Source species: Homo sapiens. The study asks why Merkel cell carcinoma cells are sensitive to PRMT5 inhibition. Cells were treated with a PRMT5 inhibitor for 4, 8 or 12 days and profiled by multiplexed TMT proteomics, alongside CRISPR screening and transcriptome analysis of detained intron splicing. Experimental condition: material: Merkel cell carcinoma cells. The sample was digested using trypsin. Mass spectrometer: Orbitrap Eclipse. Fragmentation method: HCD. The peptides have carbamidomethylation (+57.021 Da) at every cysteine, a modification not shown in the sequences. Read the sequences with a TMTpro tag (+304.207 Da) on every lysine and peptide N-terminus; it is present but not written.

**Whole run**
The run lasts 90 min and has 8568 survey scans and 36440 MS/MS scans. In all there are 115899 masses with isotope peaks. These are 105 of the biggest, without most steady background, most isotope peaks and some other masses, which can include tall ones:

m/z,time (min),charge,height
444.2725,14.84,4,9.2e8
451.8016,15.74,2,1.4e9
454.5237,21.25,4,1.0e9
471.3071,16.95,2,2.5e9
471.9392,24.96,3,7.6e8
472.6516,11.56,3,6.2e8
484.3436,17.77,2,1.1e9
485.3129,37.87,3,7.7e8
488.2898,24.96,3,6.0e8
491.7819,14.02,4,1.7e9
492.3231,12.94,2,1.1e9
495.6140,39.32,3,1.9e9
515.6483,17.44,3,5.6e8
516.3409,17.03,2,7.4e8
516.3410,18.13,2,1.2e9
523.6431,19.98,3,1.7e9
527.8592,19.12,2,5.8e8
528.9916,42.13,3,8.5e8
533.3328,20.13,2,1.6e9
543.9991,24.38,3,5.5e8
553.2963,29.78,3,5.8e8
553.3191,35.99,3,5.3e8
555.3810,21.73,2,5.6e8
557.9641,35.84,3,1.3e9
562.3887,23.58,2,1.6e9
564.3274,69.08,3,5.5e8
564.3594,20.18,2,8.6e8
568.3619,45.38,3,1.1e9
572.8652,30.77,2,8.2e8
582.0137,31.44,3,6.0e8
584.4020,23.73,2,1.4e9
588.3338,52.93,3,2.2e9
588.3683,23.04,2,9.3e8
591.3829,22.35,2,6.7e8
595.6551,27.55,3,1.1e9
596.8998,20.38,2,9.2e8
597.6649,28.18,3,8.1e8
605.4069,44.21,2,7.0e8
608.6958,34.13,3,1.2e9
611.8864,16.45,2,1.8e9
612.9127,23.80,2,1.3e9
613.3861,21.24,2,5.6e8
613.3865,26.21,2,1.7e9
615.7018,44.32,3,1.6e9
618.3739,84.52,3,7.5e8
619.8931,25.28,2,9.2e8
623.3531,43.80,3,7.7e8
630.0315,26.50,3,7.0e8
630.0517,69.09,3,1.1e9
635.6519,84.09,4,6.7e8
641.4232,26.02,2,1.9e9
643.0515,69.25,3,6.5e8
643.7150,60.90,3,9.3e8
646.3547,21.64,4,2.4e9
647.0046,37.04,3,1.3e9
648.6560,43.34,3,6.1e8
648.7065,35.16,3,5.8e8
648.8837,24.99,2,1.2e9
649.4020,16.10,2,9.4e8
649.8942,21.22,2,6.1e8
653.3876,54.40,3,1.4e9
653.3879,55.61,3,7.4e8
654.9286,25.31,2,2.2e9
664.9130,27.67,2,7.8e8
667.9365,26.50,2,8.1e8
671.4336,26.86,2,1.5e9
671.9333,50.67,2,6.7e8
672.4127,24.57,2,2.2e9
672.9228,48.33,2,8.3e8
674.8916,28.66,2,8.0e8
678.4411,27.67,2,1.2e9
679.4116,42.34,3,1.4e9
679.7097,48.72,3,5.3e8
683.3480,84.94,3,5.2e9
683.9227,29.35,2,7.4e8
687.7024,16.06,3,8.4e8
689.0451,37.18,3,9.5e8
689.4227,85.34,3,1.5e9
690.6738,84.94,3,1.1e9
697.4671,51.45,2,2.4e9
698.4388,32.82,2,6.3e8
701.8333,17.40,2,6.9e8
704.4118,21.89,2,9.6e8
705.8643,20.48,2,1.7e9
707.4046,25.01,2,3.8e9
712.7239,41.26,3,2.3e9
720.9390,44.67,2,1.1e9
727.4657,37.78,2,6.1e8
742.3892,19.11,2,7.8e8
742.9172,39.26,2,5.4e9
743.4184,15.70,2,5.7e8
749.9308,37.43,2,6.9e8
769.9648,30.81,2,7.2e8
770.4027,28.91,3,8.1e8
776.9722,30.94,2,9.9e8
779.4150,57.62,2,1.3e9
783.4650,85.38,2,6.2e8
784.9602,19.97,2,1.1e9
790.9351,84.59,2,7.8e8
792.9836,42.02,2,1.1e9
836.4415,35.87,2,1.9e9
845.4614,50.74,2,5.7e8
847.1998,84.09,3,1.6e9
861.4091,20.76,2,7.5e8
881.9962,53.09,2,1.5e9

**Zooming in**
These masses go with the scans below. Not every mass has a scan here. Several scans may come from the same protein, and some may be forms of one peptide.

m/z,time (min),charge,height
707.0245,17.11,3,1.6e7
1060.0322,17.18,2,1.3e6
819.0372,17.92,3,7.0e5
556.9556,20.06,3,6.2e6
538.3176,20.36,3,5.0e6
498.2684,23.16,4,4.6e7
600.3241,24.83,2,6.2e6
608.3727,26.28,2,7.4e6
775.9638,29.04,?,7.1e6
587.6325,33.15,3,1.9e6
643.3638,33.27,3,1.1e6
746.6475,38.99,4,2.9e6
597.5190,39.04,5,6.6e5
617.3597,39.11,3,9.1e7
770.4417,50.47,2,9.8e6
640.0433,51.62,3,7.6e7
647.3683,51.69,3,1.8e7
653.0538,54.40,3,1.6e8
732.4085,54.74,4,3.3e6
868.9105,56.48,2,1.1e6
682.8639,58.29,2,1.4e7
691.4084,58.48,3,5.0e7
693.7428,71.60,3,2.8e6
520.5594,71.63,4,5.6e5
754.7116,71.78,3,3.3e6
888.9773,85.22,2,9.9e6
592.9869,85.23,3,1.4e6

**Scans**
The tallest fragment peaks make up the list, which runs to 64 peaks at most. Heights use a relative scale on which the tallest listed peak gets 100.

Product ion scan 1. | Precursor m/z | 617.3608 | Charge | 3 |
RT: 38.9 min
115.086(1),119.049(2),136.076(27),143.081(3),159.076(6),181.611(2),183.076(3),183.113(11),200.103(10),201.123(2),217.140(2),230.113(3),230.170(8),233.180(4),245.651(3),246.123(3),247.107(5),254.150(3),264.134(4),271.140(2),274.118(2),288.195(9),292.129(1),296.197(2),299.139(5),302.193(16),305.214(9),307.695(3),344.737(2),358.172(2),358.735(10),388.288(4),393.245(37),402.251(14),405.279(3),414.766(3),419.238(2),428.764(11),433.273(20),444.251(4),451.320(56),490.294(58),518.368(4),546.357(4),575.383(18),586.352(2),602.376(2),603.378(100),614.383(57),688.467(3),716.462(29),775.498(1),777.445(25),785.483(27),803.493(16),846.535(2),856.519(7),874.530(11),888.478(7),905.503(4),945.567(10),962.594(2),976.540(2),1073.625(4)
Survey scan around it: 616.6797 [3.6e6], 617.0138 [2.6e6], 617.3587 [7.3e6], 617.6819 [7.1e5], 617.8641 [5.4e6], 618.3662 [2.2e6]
Ion assignments:
b3	603.378
b2	490.294
y2	614.383
y1	451.320
b4	716.462
Y immonium	136.076
b5-18	785.483
y3	777.445
b1	433.273
a3	575.383
b5	803.493
int(IS-18)	183.113
b6	874.530
int(AQ)	200.103
b7	945.567
intact tag	305.214
b6-18	856.519
y4-17	888.478
int(SA)	159.076
y4	905.503
b8	1073.625
int(QY-28)	264.134
a4	688.467
int(SAA)	230.113
a1	405.279
y2^2	307.695
int(AA)	143.081
int(IS)	201.123
a6	846.535
b3-17	586.352
y5	976.540
int(AAQ)	271.140
int(SAAQ)	358.172
int(AA-28)	115.086
int(QY)	292.129
a5	775.498
Putative peptide: QGLISAAQYYK 99%

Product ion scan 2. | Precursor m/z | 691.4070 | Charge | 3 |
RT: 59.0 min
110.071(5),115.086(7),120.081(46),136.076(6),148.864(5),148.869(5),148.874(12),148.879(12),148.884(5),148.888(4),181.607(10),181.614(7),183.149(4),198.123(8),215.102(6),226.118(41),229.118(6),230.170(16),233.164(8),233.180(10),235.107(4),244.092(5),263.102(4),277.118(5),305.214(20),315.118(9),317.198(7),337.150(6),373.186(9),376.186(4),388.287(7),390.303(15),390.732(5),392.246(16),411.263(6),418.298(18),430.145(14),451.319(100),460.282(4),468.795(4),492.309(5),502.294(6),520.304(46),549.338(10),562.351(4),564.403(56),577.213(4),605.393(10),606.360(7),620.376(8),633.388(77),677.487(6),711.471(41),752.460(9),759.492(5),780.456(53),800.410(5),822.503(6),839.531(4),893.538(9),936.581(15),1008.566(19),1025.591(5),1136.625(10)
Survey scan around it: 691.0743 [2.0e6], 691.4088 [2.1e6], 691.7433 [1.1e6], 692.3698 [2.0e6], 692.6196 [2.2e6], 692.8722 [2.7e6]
Ion assignments:
y1	451.319
b3	633.388
y2	564.403
b4	780.456
b2	520.304
F immonium	120.081
y3	711.471
int(QP)	226.118
intact tag	305.214
b6	1008.566
b1	392.246
y5	936.581
a3	605.393
b7	1136.625
b5	893.538
int(PQF)	373.186
a4	752.460
int(QP-28)	198.123
y4-17	822.503
b2-18	502.294
int(ID)	229.118
int(DQ)	244.092
a2	492.309
int(FID)	376.186
y4	839.531
y5-17^2	460.282
y5^2	468.795
Putative peptide: SQLFIDQPQFLK 99%

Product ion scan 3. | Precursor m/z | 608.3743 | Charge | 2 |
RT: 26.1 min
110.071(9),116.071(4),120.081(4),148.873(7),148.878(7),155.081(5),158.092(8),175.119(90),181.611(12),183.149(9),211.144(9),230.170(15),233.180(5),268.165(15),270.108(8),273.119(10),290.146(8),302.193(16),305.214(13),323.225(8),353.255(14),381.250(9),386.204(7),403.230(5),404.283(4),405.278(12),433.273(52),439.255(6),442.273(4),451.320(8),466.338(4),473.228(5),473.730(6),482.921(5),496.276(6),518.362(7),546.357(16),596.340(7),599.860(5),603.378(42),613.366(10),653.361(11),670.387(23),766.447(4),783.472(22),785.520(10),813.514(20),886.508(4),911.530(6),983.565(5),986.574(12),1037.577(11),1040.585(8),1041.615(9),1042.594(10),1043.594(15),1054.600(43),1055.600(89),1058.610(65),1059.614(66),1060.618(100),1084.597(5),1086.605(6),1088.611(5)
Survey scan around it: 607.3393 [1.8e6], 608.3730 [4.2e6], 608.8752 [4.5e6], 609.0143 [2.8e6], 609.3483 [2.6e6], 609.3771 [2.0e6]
Ion assignments:
y1	175.119
b1	433.273
b3	603.378
y6	670.387
y7	783.472
b5	813.514
b2	546.357
int(IGP)	268.165
intact tag	305.214
a1	405.278
y6-17	653.361
a5	785.520
y5	613.366
y2-17	273.119
int(IGPL)	381.250
y1-17	158.092
y2	290.146
y5-17	596.340
a2	518.362
y3-17	386.204
int(PLID)	439.255
y3	403.230
p-17^2	599.860
y7-17	766.447
Putative peptide: QIGPLIDR 99%

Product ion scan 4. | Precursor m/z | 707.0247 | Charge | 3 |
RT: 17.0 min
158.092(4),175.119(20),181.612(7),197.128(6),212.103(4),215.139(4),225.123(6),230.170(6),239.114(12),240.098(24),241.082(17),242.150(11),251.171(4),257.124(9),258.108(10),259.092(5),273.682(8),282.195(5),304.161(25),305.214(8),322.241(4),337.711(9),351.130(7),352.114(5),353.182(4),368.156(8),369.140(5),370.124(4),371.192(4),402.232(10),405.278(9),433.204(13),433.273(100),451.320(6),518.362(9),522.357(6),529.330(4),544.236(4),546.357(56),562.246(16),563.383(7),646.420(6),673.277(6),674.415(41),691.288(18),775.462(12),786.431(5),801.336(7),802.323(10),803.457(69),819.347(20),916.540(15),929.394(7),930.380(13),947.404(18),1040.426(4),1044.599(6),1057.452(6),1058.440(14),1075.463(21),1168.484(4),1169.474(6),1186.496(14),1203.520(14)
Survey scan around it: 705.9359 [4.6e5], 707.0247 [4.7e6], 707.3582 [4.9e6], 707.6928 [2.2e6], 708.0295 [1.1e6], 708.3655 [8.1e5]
Ion assignments:
b1	433.273
b4	803.457
b2	546.357
b3	674.415
y2	304.161
int(QE-18)	240.098
y8	1075.463
y1	175.119
y6	819.347
y5	691.288
y7	947.404
int(EE-18)	241.082
y4	562.246
b5	916.540
y9	1203.520
y8-17	1058.440
y9-17	1186.496
y3	433.204
y7-17	930.380
a4	775.462
int(LQ)	242.150
int(QE)	258.108
y6-17	802.323
a1	405.278
int(QQ)	257.124
a2	518.362
intact tag	305.214
y7-18	929.394
y6-18	801.336
a3	646.420
b6	1044.599
y8-18	1057.452
y5-18	673.277
int(EE)	259.092
b4-17	786.431
y1-17	158.092
int(LQE)	371.192
y4-18	544.236
b2-17	529.330
int(LQE-18)	353.182
Putative peptide: QLQELQQQQEEEER 99%

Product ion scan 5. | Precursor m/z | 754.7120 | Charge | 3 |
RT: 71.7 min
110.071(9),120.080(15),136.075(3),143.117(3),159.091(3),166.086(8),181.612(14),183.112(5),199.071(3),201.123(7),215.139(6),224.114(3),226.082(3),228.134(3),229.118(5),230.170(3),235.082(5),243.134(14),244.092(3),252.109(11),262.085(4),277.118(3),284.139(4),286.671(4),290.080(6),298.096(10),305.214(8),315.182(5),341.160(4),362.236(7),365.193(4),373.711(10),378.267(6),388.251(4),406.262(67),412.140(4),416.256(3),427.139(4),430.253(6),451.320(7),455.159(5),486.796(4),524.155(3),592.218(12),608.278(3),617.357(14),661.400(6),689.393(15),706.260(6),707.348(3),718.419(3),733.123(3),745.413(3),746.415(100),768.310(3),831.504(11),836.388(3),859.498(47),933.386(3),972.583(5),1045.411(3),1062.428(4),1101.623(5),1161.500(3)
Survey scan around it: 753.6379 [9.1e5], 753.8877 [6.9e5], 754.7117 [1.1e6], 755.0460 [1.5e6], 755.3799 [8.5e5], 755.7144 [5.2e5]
Ion assignments:
b4	746.415
b1	406.262
b5	859.498
F immonium	120.080
b3	689.393
int(IE)	243.134
y4	592.218
a5	831.504
int(NH)	252.109
int(HC)	298.096
H immonium	110.071
intact tag	305.214
y1	166.086
int(EV-28)	201.123
int(IE-28)	215.139
a3	661.400
int(CE)	290.080
a1	378.267
y5	706.260
y3	455.159
int(EV)	229.118
b6	972.583
b7	1101.623
y8	1062.428
int(PW)	284.139
int(NHC)	412.140
int(CE-28)	262.085
int(PWG)	341.160
int(HCE)	427.139
int(LNH)	365.193
int(NL)	228.134
int(EN)	244.092
y9	1161.500
y7	933.386
y2-18	277.118
y8-17	1045.411
a4	718.419
int(NH-28)	224.114
W immonium	159.091
int(EN-18)	226.082
Putative peptide: TPWGIIEVENLNHCEF 99%

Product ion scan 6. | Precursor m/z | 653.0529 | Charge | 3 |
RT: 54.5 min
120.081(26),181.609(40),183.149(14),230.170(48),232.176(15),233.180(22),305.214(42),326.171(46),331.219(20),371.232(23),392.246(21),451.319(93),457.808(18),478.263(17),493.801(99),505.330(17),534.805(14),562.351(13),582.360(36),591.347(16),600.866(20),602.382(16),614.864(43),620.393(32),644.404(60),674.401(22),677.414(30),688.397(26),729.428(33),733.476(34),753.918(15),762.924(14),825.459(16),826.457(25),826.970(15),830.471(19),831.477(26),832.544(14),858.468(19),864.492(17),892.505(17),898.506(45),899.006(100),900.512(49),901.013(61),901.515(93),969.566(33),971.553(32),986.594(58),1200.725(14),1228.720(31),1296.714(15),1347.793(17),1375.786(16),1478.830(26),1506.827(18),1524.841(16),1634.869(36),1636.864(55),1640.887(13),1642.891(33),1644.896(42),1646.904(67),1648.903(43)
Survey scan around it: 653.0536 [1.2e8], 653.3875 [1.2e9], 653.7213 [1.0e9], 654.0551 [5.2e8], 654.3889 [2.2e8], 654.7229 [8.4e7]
Ion assignments:
b6^2	493.801
y1	451.319
b3-17	644.404
b6	986.594
int(PLD)	326.171
b8^2	614.864
intact tag	305.214
y2	582.360
y3	729.428
b6-17	969.566
y5	971.553
b8	1228.720
a10	1478.830
b9^2	688.397
F immonium	120.081
b4-17^2	371.232
b1	392.246
b3^2	331.219
y4	858.468
b10	1506.827
a9	1347.793
b2	505.330
b9	1375.786
b10^2	753.918
y8	1296.714
a8	1200.725
Putative peptide: SLRPLDLEFMK 95% / SLRPLDIEFMK 5%
These differ only by I and L, which have the same mass.

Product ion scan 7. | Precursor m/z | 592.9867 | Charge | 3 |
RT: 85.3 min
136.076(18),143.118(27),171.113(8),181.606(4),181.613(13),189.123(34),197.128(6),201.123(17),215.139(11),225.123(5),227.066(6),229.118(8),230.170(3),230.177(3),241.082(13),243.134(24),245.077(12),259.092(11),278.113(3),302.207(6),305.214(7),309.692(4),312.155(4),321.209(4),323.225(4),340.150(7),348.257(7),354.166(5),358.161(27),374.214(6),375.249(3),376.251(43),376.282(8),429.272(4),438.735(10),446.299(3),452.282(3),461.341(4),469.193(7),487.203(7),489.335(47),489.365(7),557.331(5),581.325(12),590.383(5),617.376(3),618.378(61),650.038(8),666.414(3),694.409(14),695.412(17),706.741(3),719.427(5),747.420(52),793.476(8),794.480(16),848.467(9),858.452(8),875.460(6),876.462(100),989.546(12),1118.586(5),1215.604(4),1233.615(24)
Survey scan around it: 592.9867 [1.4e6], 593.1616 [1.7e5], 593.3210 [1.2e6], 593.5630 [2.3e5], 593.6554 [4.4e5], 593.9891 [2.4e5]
Ion assignments:
b5	876.462
b3	618.378
b4	747.420
b2	489.335
b1	376.251
y2	189.123
int(LED)	358.161
int(LE)	243.134
b8	1233.615
int(DL-28)	201.123
int(EE-18)	241.082
b6	989.546
int(ED)	245.077
int(EE)	259.092
int(LE-28)	215.139
a5	848.467
int(DL)	229.118
y2-18	171.113
b5-18	858.452
int(ELED)	487.203
int(LED-18)	340.150
a1	348.257
intact tag	305.214
int(ED-18)	227.066
y3	302.207
int(LE-18)	225.123
b7	1118.586
a4	719.427
a3	590.383
b8-18	1215.604
a2	461.341
Putative peptide: ALEEELEDLELGL 99%

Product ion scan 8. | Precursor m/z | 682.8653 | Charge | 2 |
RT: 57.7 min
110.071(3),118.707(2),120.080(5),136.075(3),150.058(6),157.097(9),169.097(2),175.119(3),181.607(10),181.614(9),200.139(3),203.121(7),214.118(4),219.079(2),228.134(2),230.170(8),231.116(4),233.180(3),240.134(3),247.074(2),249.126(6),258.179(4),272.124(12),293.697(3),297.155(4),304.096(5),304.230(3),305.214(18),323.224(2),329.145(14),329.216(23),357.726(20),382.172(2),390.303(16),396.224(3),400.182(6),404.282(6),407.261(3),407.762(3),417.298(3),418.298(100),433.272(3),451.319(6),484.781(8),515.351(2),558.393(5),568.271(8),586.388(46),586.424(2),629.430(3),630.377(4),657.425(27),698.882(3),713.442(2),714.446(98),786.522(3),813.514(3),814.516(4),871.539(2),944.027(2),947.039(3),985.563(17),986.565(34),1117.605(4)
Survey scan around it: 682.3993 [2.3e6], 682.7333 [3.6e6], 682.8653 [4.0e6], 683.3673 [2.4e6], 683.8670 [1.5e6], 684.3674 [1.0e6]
Ion assignments:
b1	418.298
b5	714.446
b3	586.388
b4	657.425
intact tag	305.214
b8	985.563
a1	390.303
int(GVGD)	329.145
int(VGD)	272.124
int(GV)	157.097
y2	249.126
y1	150.058
int(GDM)	304.096
a3	558.393
int(PAAG)	297.155
int(GVG)	214.118
y2-18	231.116
b6	813.514
a4	629.430
int(PAA)	240.134
int(PAAGV)	396.224
int(PA)	169.097
b2	515.351
int(AGV)	228.134
int(DM)	247.074
int(DM-28)	219.079
Putative peptide: LPAAGVGDMVM 99%

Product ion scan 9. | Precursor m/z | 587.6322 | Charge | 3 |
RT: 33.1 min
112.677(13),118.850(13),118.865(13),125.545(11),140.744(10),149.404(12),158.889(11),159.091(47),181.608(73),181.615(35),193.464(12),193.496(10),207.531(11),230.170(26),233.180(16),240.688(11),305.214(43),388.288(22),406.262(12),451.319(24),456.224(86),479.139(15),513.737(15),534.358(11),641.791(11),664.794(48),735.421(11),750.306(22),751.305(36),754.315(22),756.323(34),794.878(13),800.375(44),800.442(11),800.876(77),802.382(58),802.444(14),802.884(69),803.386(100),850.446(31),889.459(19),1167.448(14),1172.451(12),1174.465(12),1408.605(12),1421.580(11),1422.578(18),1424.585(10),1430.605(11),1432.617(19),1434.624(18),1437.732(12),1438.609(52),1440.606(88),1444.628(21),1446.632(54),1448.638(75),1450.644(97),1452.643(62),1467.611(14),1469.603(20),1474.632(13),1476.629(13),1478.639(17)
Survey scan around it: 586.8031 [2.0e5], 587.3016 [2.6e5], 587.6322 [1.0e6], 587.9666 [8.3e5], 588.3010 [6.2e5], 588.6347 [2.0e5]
Ion assignments:
intact tag	305.214
y1	451.319
y4	889.459
y5^2	513.737
b1	406.262
b4	735.421
Putative peptide: TTVEDFCMK with a sodium ion in place of a proton (+21.982 Da) (unlocalised) 30%

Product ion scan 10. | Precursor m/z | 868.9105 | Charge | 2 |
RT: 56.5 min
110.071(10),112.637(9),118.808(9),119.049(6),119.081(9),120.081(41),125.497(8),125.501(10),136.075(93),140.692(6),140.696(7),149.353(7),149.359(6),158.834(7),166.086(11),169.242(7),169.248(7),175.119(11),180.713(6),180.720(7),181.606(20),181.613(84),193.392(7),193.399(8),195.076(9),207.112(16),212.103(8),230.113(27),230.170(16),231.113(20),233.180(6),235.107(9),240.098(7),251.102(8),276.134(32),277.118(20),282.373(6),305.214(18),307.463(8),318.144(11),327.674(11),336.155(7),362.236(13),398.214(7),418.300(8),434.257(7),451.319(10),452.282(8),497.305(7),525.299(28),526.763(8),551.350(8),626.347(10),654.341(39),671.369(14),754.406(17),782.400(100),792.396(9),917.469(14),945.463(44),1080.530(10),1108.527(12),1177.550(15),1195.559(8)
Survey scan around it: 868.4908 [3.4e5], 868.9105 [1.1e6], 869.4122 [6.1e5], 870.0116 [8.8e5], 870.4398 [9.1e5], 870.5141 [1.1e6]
Ion assignments:
b4	782.400
Y immonium	136.075
b5	945.463
F immonium	120.081
b3	654.341
y2-18	276.134
b2	525.299
int(TQ)	230.113
y2-17	277.118
intact tag	305.214
a4	754.406
int(SF-28)	207.112
b7-18	1177.550
a5	917.469
b1	362.236
b6	1108.527
int(SFT-18)	318.144
y1	166.086
a3	626.347
a6	1080.530
int(SF)	235.107
b7	1195.559
int(TQ-18)	212.103
int(YS)	251.102
a2	497.305
int(SFT)	336.155
Putative peptide: GYEQYYSFTQF 99%

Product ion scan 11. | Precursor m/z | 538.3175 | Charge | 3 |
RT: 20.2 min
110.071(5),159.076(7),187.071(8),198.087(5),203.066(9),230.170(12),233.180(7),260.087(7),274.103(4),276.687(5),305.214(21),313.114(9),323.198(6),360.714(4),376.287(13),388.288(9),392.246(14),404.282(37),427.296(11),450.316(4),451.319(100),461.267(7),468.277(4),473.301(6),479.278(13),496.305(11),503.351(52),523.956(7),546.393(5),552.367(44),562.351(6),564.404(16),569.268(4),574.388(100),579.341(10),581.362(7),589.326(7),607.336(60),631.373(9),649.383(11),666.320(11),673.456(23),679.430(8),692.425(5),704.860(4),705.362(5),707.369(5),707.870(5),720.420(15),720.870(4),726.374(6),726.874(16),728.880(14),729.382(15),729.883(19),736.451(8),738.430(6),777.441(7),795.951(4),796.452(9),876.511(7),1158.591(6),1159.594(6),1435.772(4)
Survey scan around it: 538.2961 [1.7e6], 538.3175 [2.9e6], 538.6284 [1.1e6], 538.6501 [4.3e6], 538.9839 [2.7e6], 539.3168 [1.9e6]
Ion assignments:
b3	574.388
y1	451.319
b2	503.351
y2	552.367
b1	404.282
b4	673.456
intact tag	305.214
y4-18	720.420
a1	376.287
int(SD)	203.066
int(GE)	187.071
int(SDG)	260.087
int(GE-28)	159.076
y4	738.430
y2^2	276.687
a3	546.393
y4-18^2	360.714
Putative peptide: VVAVSDGETK 99%

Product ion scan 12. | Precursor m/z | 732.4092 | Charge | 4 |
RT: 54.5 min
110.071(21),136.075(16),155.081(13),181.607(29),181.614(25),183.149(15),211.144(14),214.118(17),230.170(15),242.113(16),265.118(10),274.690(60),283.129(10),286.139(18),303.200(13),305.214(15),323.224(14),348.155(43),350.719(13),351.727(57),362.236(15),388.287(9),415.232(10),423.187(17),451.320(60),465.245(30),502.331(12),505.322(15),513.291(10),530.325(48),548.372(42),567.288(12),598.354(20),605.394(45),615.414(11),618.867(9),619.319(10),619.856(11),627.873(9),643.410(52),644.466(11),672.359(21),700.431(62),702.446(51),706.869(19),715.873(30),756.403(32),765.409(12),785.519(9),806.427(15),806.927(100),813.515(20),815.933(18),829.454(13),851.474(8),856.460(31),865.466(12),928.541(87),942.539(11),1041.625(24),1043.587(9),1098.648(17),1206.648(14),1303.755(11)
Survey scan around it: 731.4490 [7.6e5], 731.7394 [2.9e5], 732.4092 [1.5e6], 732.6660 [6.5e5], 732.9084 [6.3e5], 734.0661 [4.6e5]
Ion assignments:
b12-18^2	806.927
y2^2	274.690
y1	451.320
y4^2	351.727
y4	702.446
y3	605.394
y2	548.372
b11-18^2	756.403
b13-18^2	856.460
b10^2	715.873
b1	465.245
b9^2	672.359
H immonium	110.071
b10-18^2	706.869
b12^2	815.933
int(VGE)	286.139
Y immonium	136.075
int(PI-28)	183.149
intact tag	305.214
int(PI)	211.144
b8	1206.648
b5	829.454
y3^2	303.200
int(PG)	155.081
b11^2	765.409
b13^2	865.466
b6	942.539
b3	619.319
int(TY)	265.118
b7	1043.587
Putative peptide: CPGPIITYHSVTVPLVGEPGPK 90%

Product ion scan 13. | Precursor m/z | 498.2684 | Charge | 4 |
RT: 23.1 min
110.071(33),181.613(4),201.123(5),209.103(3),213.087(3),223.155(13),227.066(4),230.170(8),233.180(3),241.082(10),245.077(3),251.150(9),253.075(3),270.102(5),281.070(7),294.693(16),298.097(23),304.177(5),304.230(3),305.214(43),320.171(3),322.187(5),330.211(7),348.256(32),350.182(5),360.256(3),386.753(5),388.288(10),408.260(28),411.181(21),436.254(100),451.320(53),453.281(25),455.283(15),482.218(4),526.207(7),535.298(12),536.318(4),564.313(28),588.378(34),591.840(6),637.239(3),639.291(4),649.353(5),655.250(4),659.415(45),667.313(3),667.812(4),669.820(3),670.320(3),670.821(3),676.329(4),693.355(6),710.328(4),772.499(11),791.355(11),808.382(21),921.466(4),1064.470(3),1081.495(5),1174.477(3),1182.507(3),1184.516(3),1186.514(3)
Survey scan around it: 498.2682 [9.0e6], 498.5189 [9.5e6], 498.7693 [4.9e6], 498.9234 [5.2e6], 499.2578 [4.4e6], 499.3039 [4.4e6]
Ion assignments:
b1	436.254
y1	451.320
y3	659.415
intact tag	305.214
y2	588.378
H immonium	110.071
b2	564.313
a1	408.260
int(CH)	298.097
int(LCH)	411.181
b4	808.382
y2^2	294.693
y5^2	455.283
int(HI-28)	223.155
y6^2	535.298
y4	772.499
b4-17	791.355
int(HI)	251.150
y3^2	330.211
int(DLCH)	526.207
b3	693.355
y7^2	591.840
y4^2	386.753
y8^2	649.353
int(HIA)	322.187
int(CH-28)	270.102
b6	1081.495
a2	536.318
b3-17	676.329
int(CHIA)	482.218
int(ED-18)	227.066
b5	921.466
int(AH)	209.103
int(ED)	245.077
b6-17	1064.470
Putative peptide: MQEDLCHIAHK 99%

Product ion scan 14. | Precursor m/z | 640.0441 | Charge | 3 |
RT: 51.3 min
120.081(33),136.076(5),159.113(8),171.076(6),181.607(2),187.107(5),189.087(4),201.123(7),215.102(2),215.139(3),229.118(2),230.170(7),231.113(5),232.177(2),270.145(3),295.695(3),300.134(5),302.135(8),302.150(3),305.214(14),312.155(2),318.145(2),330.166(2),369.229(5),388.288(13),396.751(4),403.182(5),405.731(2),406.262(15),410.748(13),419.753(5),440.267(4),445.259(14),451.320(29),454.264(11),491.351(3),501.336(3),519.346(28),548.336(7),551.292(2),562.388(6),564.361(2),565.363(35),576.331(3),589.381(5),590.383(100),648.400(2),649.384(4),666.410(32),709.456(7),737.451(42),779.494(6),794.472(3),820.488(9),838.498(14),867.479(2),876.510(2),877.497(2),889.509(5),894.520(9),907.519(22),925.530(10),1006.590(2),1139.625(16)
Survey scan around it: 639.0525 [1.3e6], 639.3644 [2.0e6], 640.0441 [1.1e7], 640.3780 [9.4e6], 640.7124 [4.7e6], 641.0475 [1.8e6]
Ion assignments:
b3	590.383
b4	737.451
y2	565.363
F immonium	120.081
y3	666.410
y1	451.320
b2	519.346
b6-18	907.519
b8	1139.625
b1	406.262
intact tag	305.214
b5	838.498
b6	925.530
y5	894.520
b5-18	820.488
int(SV-28)	159.113
int(SVD)	302.135
int(DL-28)	201.123
a4	709.456
y2-17	548.336
y4	779.494
int(TS-18)	171.076
a3	562.388
int(TSVD)	403.182
int(SV)	187.107
int(TS)	189.087
y3-17	649.384
b2-18	501.336
a2	491.351
int(LT)	215.139
int(DL)	229.118
y5-18	876.510
int(DLT-18)	312.155
int(DLT)	330.166
int(VD)	215.102
y3-18	648.400
y5-17	877.497
b7-18	1006.590
Putative peptide: TLAFTSVDLTNK 99%

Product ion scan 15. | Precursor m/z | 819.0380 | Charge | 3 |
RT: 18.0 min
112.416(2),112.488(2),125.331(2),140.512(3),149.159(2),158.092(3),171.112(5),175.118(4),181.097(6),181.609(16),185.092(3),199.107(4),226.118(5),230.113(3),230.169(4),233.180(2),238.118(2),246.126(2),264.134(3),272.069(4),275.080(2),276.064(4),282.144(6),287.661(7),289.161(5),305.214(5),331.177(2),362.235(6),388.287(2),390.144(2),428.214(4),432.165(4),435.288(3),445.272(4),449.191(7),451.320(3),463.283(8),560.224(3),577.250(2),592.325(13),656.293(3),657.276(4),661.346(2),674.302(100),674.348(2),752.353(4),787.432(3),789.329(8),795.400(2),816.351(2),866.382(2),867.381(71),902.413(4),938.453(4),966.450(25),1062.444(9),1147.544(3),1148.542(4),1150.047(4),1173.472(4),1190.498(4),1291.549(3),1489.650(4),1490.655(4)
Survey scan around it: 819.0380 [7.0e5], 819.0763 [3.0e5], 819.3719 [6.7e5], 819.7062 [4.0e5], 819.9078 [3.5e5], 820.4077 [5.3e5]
Ion assignments:
y6	674.302
b5	867.381
b6	966.450
b3	592.325
y9	1062.444
y7	789.329
b2	463.283
y4	449.191
b1	362.235
int(PT-18)	181.097
y3	289.161
int(PT-28)	171.112
intact tag	305.214
int(PQ)	226.118
a6	938.453
y4-17	432.165
y6-17	657.276
y1	175.118
y13 iso1	1490.655
y13	1489.650
y10-17	1173.472
int(PTTQ)	428.214
b2-18	445.272
y8	902.413
b4	752.353
int(CD)	276.064
int(PT)	199.107
y10	1190.498
y11	1291.549
y5-17	560.224
int(TQ)	230.113
a2	435.288
y1-17	158.092
int(CGG)	275.080
y5	577.250
int(TQC)	390.144
Putative peptide: GTECDVPTTQCIDPQCGGR 99%

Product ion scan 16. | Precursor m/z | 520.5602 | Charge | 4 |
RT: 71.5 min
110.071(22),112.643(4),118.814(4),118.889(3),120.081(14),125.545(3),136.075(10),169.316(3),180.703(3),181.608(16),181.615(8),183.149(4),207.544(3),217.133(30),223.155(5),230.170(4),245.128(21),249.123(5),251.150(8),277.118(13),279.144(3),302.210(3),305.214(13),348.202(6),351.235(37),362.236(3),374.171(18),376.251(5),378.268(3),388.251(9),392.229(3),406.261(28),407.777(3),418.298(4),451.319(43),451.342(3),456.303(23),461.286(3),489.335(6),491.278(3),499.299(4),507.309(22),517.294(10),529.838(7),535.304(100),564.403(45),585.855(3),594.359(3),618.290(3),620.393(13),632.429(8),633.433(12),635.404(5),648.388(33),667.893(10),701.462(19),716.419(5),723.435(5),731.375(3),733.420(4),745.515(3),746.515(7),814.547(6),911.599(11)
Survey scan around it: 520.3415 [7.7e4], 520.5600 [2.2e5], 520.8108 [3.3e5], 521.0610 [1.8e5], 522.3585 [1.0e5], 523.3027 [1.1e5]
Ion assignments:
b2	535.304
y2	564.403
y1	451.319
y3^2	351.235
b3	648.388
int(PF-28)	217.133
b1	406.261
y5^2	456.303
a2	507.309
H immonium	110.071
int(PF)	245.128
y3	701.462
int(PFE)	374.171
F immonium	120.081
int(FE)	277.118
intact tag	305.214
a3	620.393
y5	911.599
b2-18	517.294
y8^2	667.893
int(LH)	251.150
y6^2	529.838
y4	814.547
int(PLH)	348.202
int(LH-28)	223.155
int(FE-28)	249.123
y9^2	716.419
y7^2	594.359
y4^2	407.777
int(PFEFPL)	731.375
int(PLHL)	461.286
a1	378.268
int(PFEFP)	618.290
Putative peptide: TEIPFEFPLHLK 99%

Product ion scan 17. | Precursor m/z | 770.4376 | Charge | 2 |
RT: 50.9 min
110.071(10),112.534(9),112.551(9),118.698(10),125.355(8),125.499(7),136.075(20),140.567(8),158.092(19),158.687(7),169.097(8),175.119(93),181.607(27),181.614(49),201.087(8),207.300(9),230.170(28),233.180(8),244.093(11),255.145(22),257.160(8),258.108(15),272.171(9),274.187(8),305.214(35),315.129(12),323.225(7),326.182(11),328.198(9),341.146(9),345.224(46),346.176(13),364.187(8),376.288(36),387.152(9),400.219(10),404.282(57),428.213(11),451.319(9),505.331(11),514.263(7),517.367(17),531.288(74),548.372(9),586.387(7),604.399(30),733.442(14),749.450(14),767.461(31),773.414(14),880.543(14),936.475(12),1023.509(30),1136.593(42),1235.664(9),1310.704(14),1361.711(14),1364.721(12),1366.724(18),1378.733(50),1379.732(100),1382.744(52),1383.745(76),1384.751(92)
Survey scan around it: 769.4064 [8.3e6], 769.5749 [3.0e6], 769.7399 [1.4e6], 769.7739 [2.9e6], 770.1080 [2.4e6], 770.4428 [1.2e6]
Ion assignments:
y1	175.119
y5	531.288
b1	404.282
y3	345.224
y10	1136.593
a1	376.288
intact tag	305.214
b4	767.461
y9	1023.509
b3	604.399
Y immonium	136.075
y1-17	158.092
b2	517.367
int(GEA)	258.108
b5	880.543
y7	773.414
b4-18	749.450
int(ISY-18)	346.176
y8	936.475
y3-17	328.198
int(EGEA)	387.152
y2	274.187
int(EA)	201.087
y2-17	257.160
int(ISY)	364.187
y5-17	514.263
b3-18	586.387
Putative peptide: VISYLEGEAVR 99%

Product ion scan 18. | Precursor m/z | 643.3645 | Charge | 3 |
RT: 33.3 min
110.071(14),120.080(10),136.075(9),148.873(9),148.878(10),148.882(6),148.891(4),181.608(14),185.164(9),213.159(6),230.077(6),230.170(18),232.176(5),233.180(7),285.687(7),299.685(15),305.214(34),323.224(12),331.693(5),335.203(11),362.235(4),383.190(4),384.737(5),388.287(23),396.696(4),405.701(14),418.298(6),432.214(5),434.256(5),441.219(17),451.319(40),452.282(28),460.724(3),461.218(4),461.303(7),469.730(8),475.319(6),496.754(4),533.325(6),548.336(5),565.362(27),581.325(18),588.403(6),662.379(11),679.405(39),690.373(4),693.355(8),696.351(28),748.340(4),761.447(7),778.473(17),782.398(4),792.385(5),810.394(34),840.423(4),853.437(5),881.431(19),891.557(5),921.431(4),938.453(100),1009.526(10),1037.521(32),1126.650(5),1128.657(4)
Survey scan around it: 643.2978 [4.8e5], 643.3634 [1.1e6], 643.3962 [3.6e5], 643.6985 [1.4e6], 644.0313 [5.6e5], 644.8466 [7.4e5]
Ion assignments:
b6	938.453
y1	451.319
y3	679.405
b4	810.394
intact tag	305.214
b7	1037.521
b1	452.282
b3	696.351
y2	565.362
b5	881.431
b2	581.325
y4	778.473
y3-17	662.379
F immonium	120.080
a7	1009.526
int(VI-28)	185.164
y4-17	761.447
int(VI)	213.159
int(DN)	230.077
a5	853.437
b4-18	792.385
y3-17^2	331.693
y2-17	548.336
y5	891.557
a4	782.398
b6-17	921.431
Putative peptide: FEDNAGVIVNNK 99%

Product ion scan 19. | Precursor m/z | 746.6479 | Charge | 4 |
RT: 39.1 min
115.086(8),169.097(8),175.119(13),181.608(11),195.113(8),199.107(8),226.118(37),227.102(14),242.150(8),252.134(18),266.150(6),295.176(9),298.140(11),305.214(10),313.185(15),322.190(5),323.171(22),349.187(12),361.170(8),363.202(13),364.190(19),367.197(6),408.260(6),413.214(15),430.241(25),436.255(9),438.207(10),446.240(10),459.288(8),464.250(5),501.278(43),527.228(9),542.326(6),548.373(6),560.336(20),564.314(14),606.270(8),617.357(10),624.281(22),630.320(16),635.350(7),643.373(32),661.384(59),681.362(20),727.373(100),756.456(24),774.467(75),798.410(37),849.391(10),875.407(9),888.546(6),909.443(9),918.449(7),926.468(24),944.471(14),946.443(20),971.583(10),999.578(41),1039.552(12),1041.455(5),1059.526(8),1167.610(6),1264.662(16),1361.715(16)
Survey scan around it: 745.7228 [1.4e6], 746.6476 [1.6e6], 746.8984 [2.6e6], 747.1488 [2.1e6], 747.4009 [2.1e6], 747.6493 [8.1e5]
Ion assignments:
y7	727.373
b5	774.467
b4	661.384
y5	501.278
b7	999.578
y8	798.410
int(PQ)	226.118
b4-18	643.373
y4	430.241
b5-18	756.456
y9	926.468
int(PPPATC)	624.281
int(PQP)	323.171
y14^2	681.362
b3	560.336
y7^2	364.190
int(PPG)	252.134
y14	1361.715
y6	630.320
y13	1264.662
int(ALQ)	313.185
y4-17	413.214
int(PPGALQ)	564.314
int(PE)	227.102
y19^2	944.471
int(PPPA)	363.202
y1	175.119
y10	1039.552
int(APE)	298.140
intact tag	305.214
a7	971.583
y9-17	909.443
int(LPQP)	436.255
int(PPATC)	527.228
int(PE-28)	199.107
b2	459.288
int(PP)	195.113
int(PA)	169.097
int(LQ)	242.150
int(PPAT)	367.197
y12	1167.610
int(PPA)	266.150
b3-18	542.326
int(PPPAT)	464.250
Putative peptide: PGTTLPQPPPATCPPGALQAPEAPASR 99%

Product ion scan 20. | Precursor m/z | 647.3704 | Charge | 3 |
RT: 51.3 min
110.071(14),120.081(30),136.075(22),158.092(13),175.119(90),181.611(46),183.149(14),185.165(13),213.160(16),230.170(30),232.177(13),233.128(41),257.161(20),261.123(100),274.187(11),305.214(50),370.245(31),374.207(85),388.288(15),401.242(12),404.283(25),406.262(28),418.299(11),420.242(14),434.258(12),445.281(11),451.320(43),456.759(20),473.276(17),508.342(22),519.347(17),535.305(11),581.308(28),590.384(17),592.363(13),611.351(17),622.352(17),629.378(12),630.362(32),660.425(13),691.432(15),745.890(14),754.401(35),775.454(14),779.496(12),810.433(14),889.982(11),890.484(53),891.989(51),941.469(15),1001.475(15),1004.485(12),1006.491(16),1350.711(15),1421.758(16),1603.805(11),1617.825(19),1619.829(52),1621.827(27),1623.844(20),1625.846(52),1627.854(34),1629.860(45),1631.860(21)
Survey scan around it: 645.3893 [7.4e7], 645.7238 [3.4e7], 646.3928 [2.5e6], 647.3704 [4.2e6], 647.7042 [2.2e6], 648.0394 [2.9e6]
Ion assignments:
intact tag	305.214
y1	451.320
F immonium	120.081
b1	406.262
b2	519.347
b3	590.384
y10	1421.758
y9	1350.711
y4	779.496
Putative peptide: TLAFTSVDLTNK with a sodium ion in place of a proton (+21.982 Da); the site is not settled 40%

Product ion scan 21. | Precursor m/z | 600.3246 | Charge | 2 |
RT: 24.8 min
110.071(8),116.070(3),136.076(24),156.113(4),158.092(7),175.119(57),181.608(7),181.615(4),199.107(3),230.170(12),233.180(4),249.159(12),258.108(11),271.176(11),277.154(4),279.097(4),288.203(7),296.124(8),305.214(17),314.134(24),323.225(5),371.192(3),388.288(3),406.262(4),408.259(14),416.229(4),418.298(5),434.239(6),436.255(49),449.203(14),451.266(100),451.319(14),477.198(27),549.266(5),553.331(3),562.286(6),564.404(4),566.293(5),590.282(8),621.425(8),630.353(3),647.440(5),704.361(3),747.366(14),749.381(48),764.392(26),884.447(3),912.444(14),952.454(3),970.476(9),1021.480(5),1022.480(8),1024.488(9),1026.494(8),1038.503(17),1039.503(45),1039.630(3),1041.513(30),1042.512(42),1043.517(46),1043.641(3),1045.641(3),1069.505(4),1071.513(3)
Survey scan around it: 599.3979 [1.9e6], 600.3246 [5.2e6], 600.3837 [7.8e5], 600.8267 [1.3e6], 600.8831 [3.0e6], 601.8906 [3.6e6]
Ion assignments:
y3	451.266
y1	175.119
b1	436.255
b4	749.381
int(PTDY)	477.198
y6	764.392
Y immonium	136.076
int(PTD)	314.134
intact tag	305.214
b5	912.444
y6-17	747.366
a1	408.259
int(YI-28)	249.159
y2-17	271.176
int(PTD-18)	296.124
int(PTDYI)	590.282
y2	288.203
y1-17	158.092
y3-17	434.239
y4-17	549.266
y4	566.293
int(YI)	277.154
int(DY)	279.097
int(PT)	199.107
a5	884.447
Putative peptide: MPTDYIR 99%

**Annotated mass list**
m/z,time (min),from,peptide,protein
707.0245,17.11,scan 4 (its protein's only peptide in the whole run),QLQELQQQQEEEER,NOA1 (rests on one peptide)
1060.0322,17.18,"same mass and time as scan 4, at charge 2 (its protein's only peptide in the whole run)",QLQELQQQQEEEER,NOA1 (rests on one peptide)
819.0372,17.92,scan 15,GTECDVPTTQCIDPQCGGR,TENM3
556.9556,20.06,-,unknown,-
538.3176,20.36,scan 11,VVAVSDGETK,XRN1
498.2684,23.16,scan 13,MQEDLCHIAHK,OSBPL3
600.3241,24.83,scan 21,MPTDYIR,GRAMD4
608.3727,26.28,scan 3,QIGPLIDR,TENM3 (or a close relative)
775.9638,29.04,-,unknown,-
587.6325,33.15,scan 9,TTVEDFCMK with a sodium ion in place of a proton (+21.982 Da); the site is not settled (only a guess),"DRG1, if the peptide is right"
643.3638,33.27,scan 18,FEDNAGVIVNNK,RPL23
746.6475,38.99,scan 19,PGTTLPQPPPATCPPGALQAPEAPASR,ZNF598
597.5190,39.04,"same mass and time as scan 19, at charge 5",PGTTLPQPPPATCPPGALQAPEAPASR,ZNF598
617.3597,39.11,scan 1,QGLISAAQYYK,ZNF598
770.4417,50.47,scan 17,VISYLEGEAVR,PMS1
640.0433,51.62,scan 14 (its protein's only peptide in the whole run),TLAFTSVDLTNK,ACOT13 (rests on one peptide)
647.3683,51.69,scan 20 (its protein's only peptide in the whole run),"TLAFTSVDLTNK and a sodium ion in place of a proton (+21.982 Da), position not fixed by the fragments (only a guess)","ACOT13, if the peptide is right (rests on one peptide)"
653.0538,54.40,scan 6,SLRPLDLEFMK,SEPTIN3 (or a close relative)
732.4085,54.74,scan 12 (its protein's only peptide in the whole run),CPGPIITYHSVTVPLVGEPGPK,VPS72 (rests on one peptide)
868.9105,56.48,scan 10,GYEQYYSFTQF,OSBPL3
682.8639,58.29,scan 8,LPAAGVGDMVM,RPL23
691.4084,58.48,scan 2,SQLFIDQPQFLK,TENM3
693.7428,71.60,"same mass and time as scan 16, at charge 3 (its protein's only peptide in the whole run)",TEIPFEFPLHLK,VPS26C (rests on one peptide)
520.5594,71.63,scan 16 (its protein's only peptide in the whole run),TEIPFEFPLHLK,VPS26C (rests on one peptide)
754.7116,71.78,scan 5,TPWGIIEVENLNHCEF,SEPTIN3
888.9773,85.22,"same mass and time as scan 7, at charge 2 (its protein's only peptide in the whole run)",ALEEELEDLELGL,PYM1 (rests on one peptide)
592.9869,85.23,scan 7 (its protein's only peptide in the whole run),ALEEELEDLELGL,PYM1 (rests on one peptide)

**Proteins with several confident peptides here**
- Scans 1 and 19: 2 peptides of E3 ubiquitin-protein ligase ZNF598 (ZNF598, Q86UK7). These scans cover residues 598-624 and 787-797 of its 904 residues.
- Scans 2, 3 and 15: 3 peptides of Teneurin-3 (TENM3, Q9P273). These scans cover residues 406-417, 572-590 and 1995-2002 of its 2699 residues. 1 of the peptides could also come from a close relative.
- Scans 5 and 6: 2 peptides of Neuronal-specific septin-3 (SEPTIN3, Q9UH03). These scans cover residues 184-194 and 282-297 of its 358 residues. 1 of the peptides could also come from a close relative.
- Scans 8 and 18: 2 peptides of Large ribosomal subunit protein uL14 (RPL23, P62829). These scans cover residues 52-62 and 98-109 of its 140 residues.
- Scans 10 and 13: 2 peptides of Oxysterol-binding protein-related protein 3 (OSBPL3, Q9H4L5). These scans cover residues 332-342 and 778-788 of its 887 residues.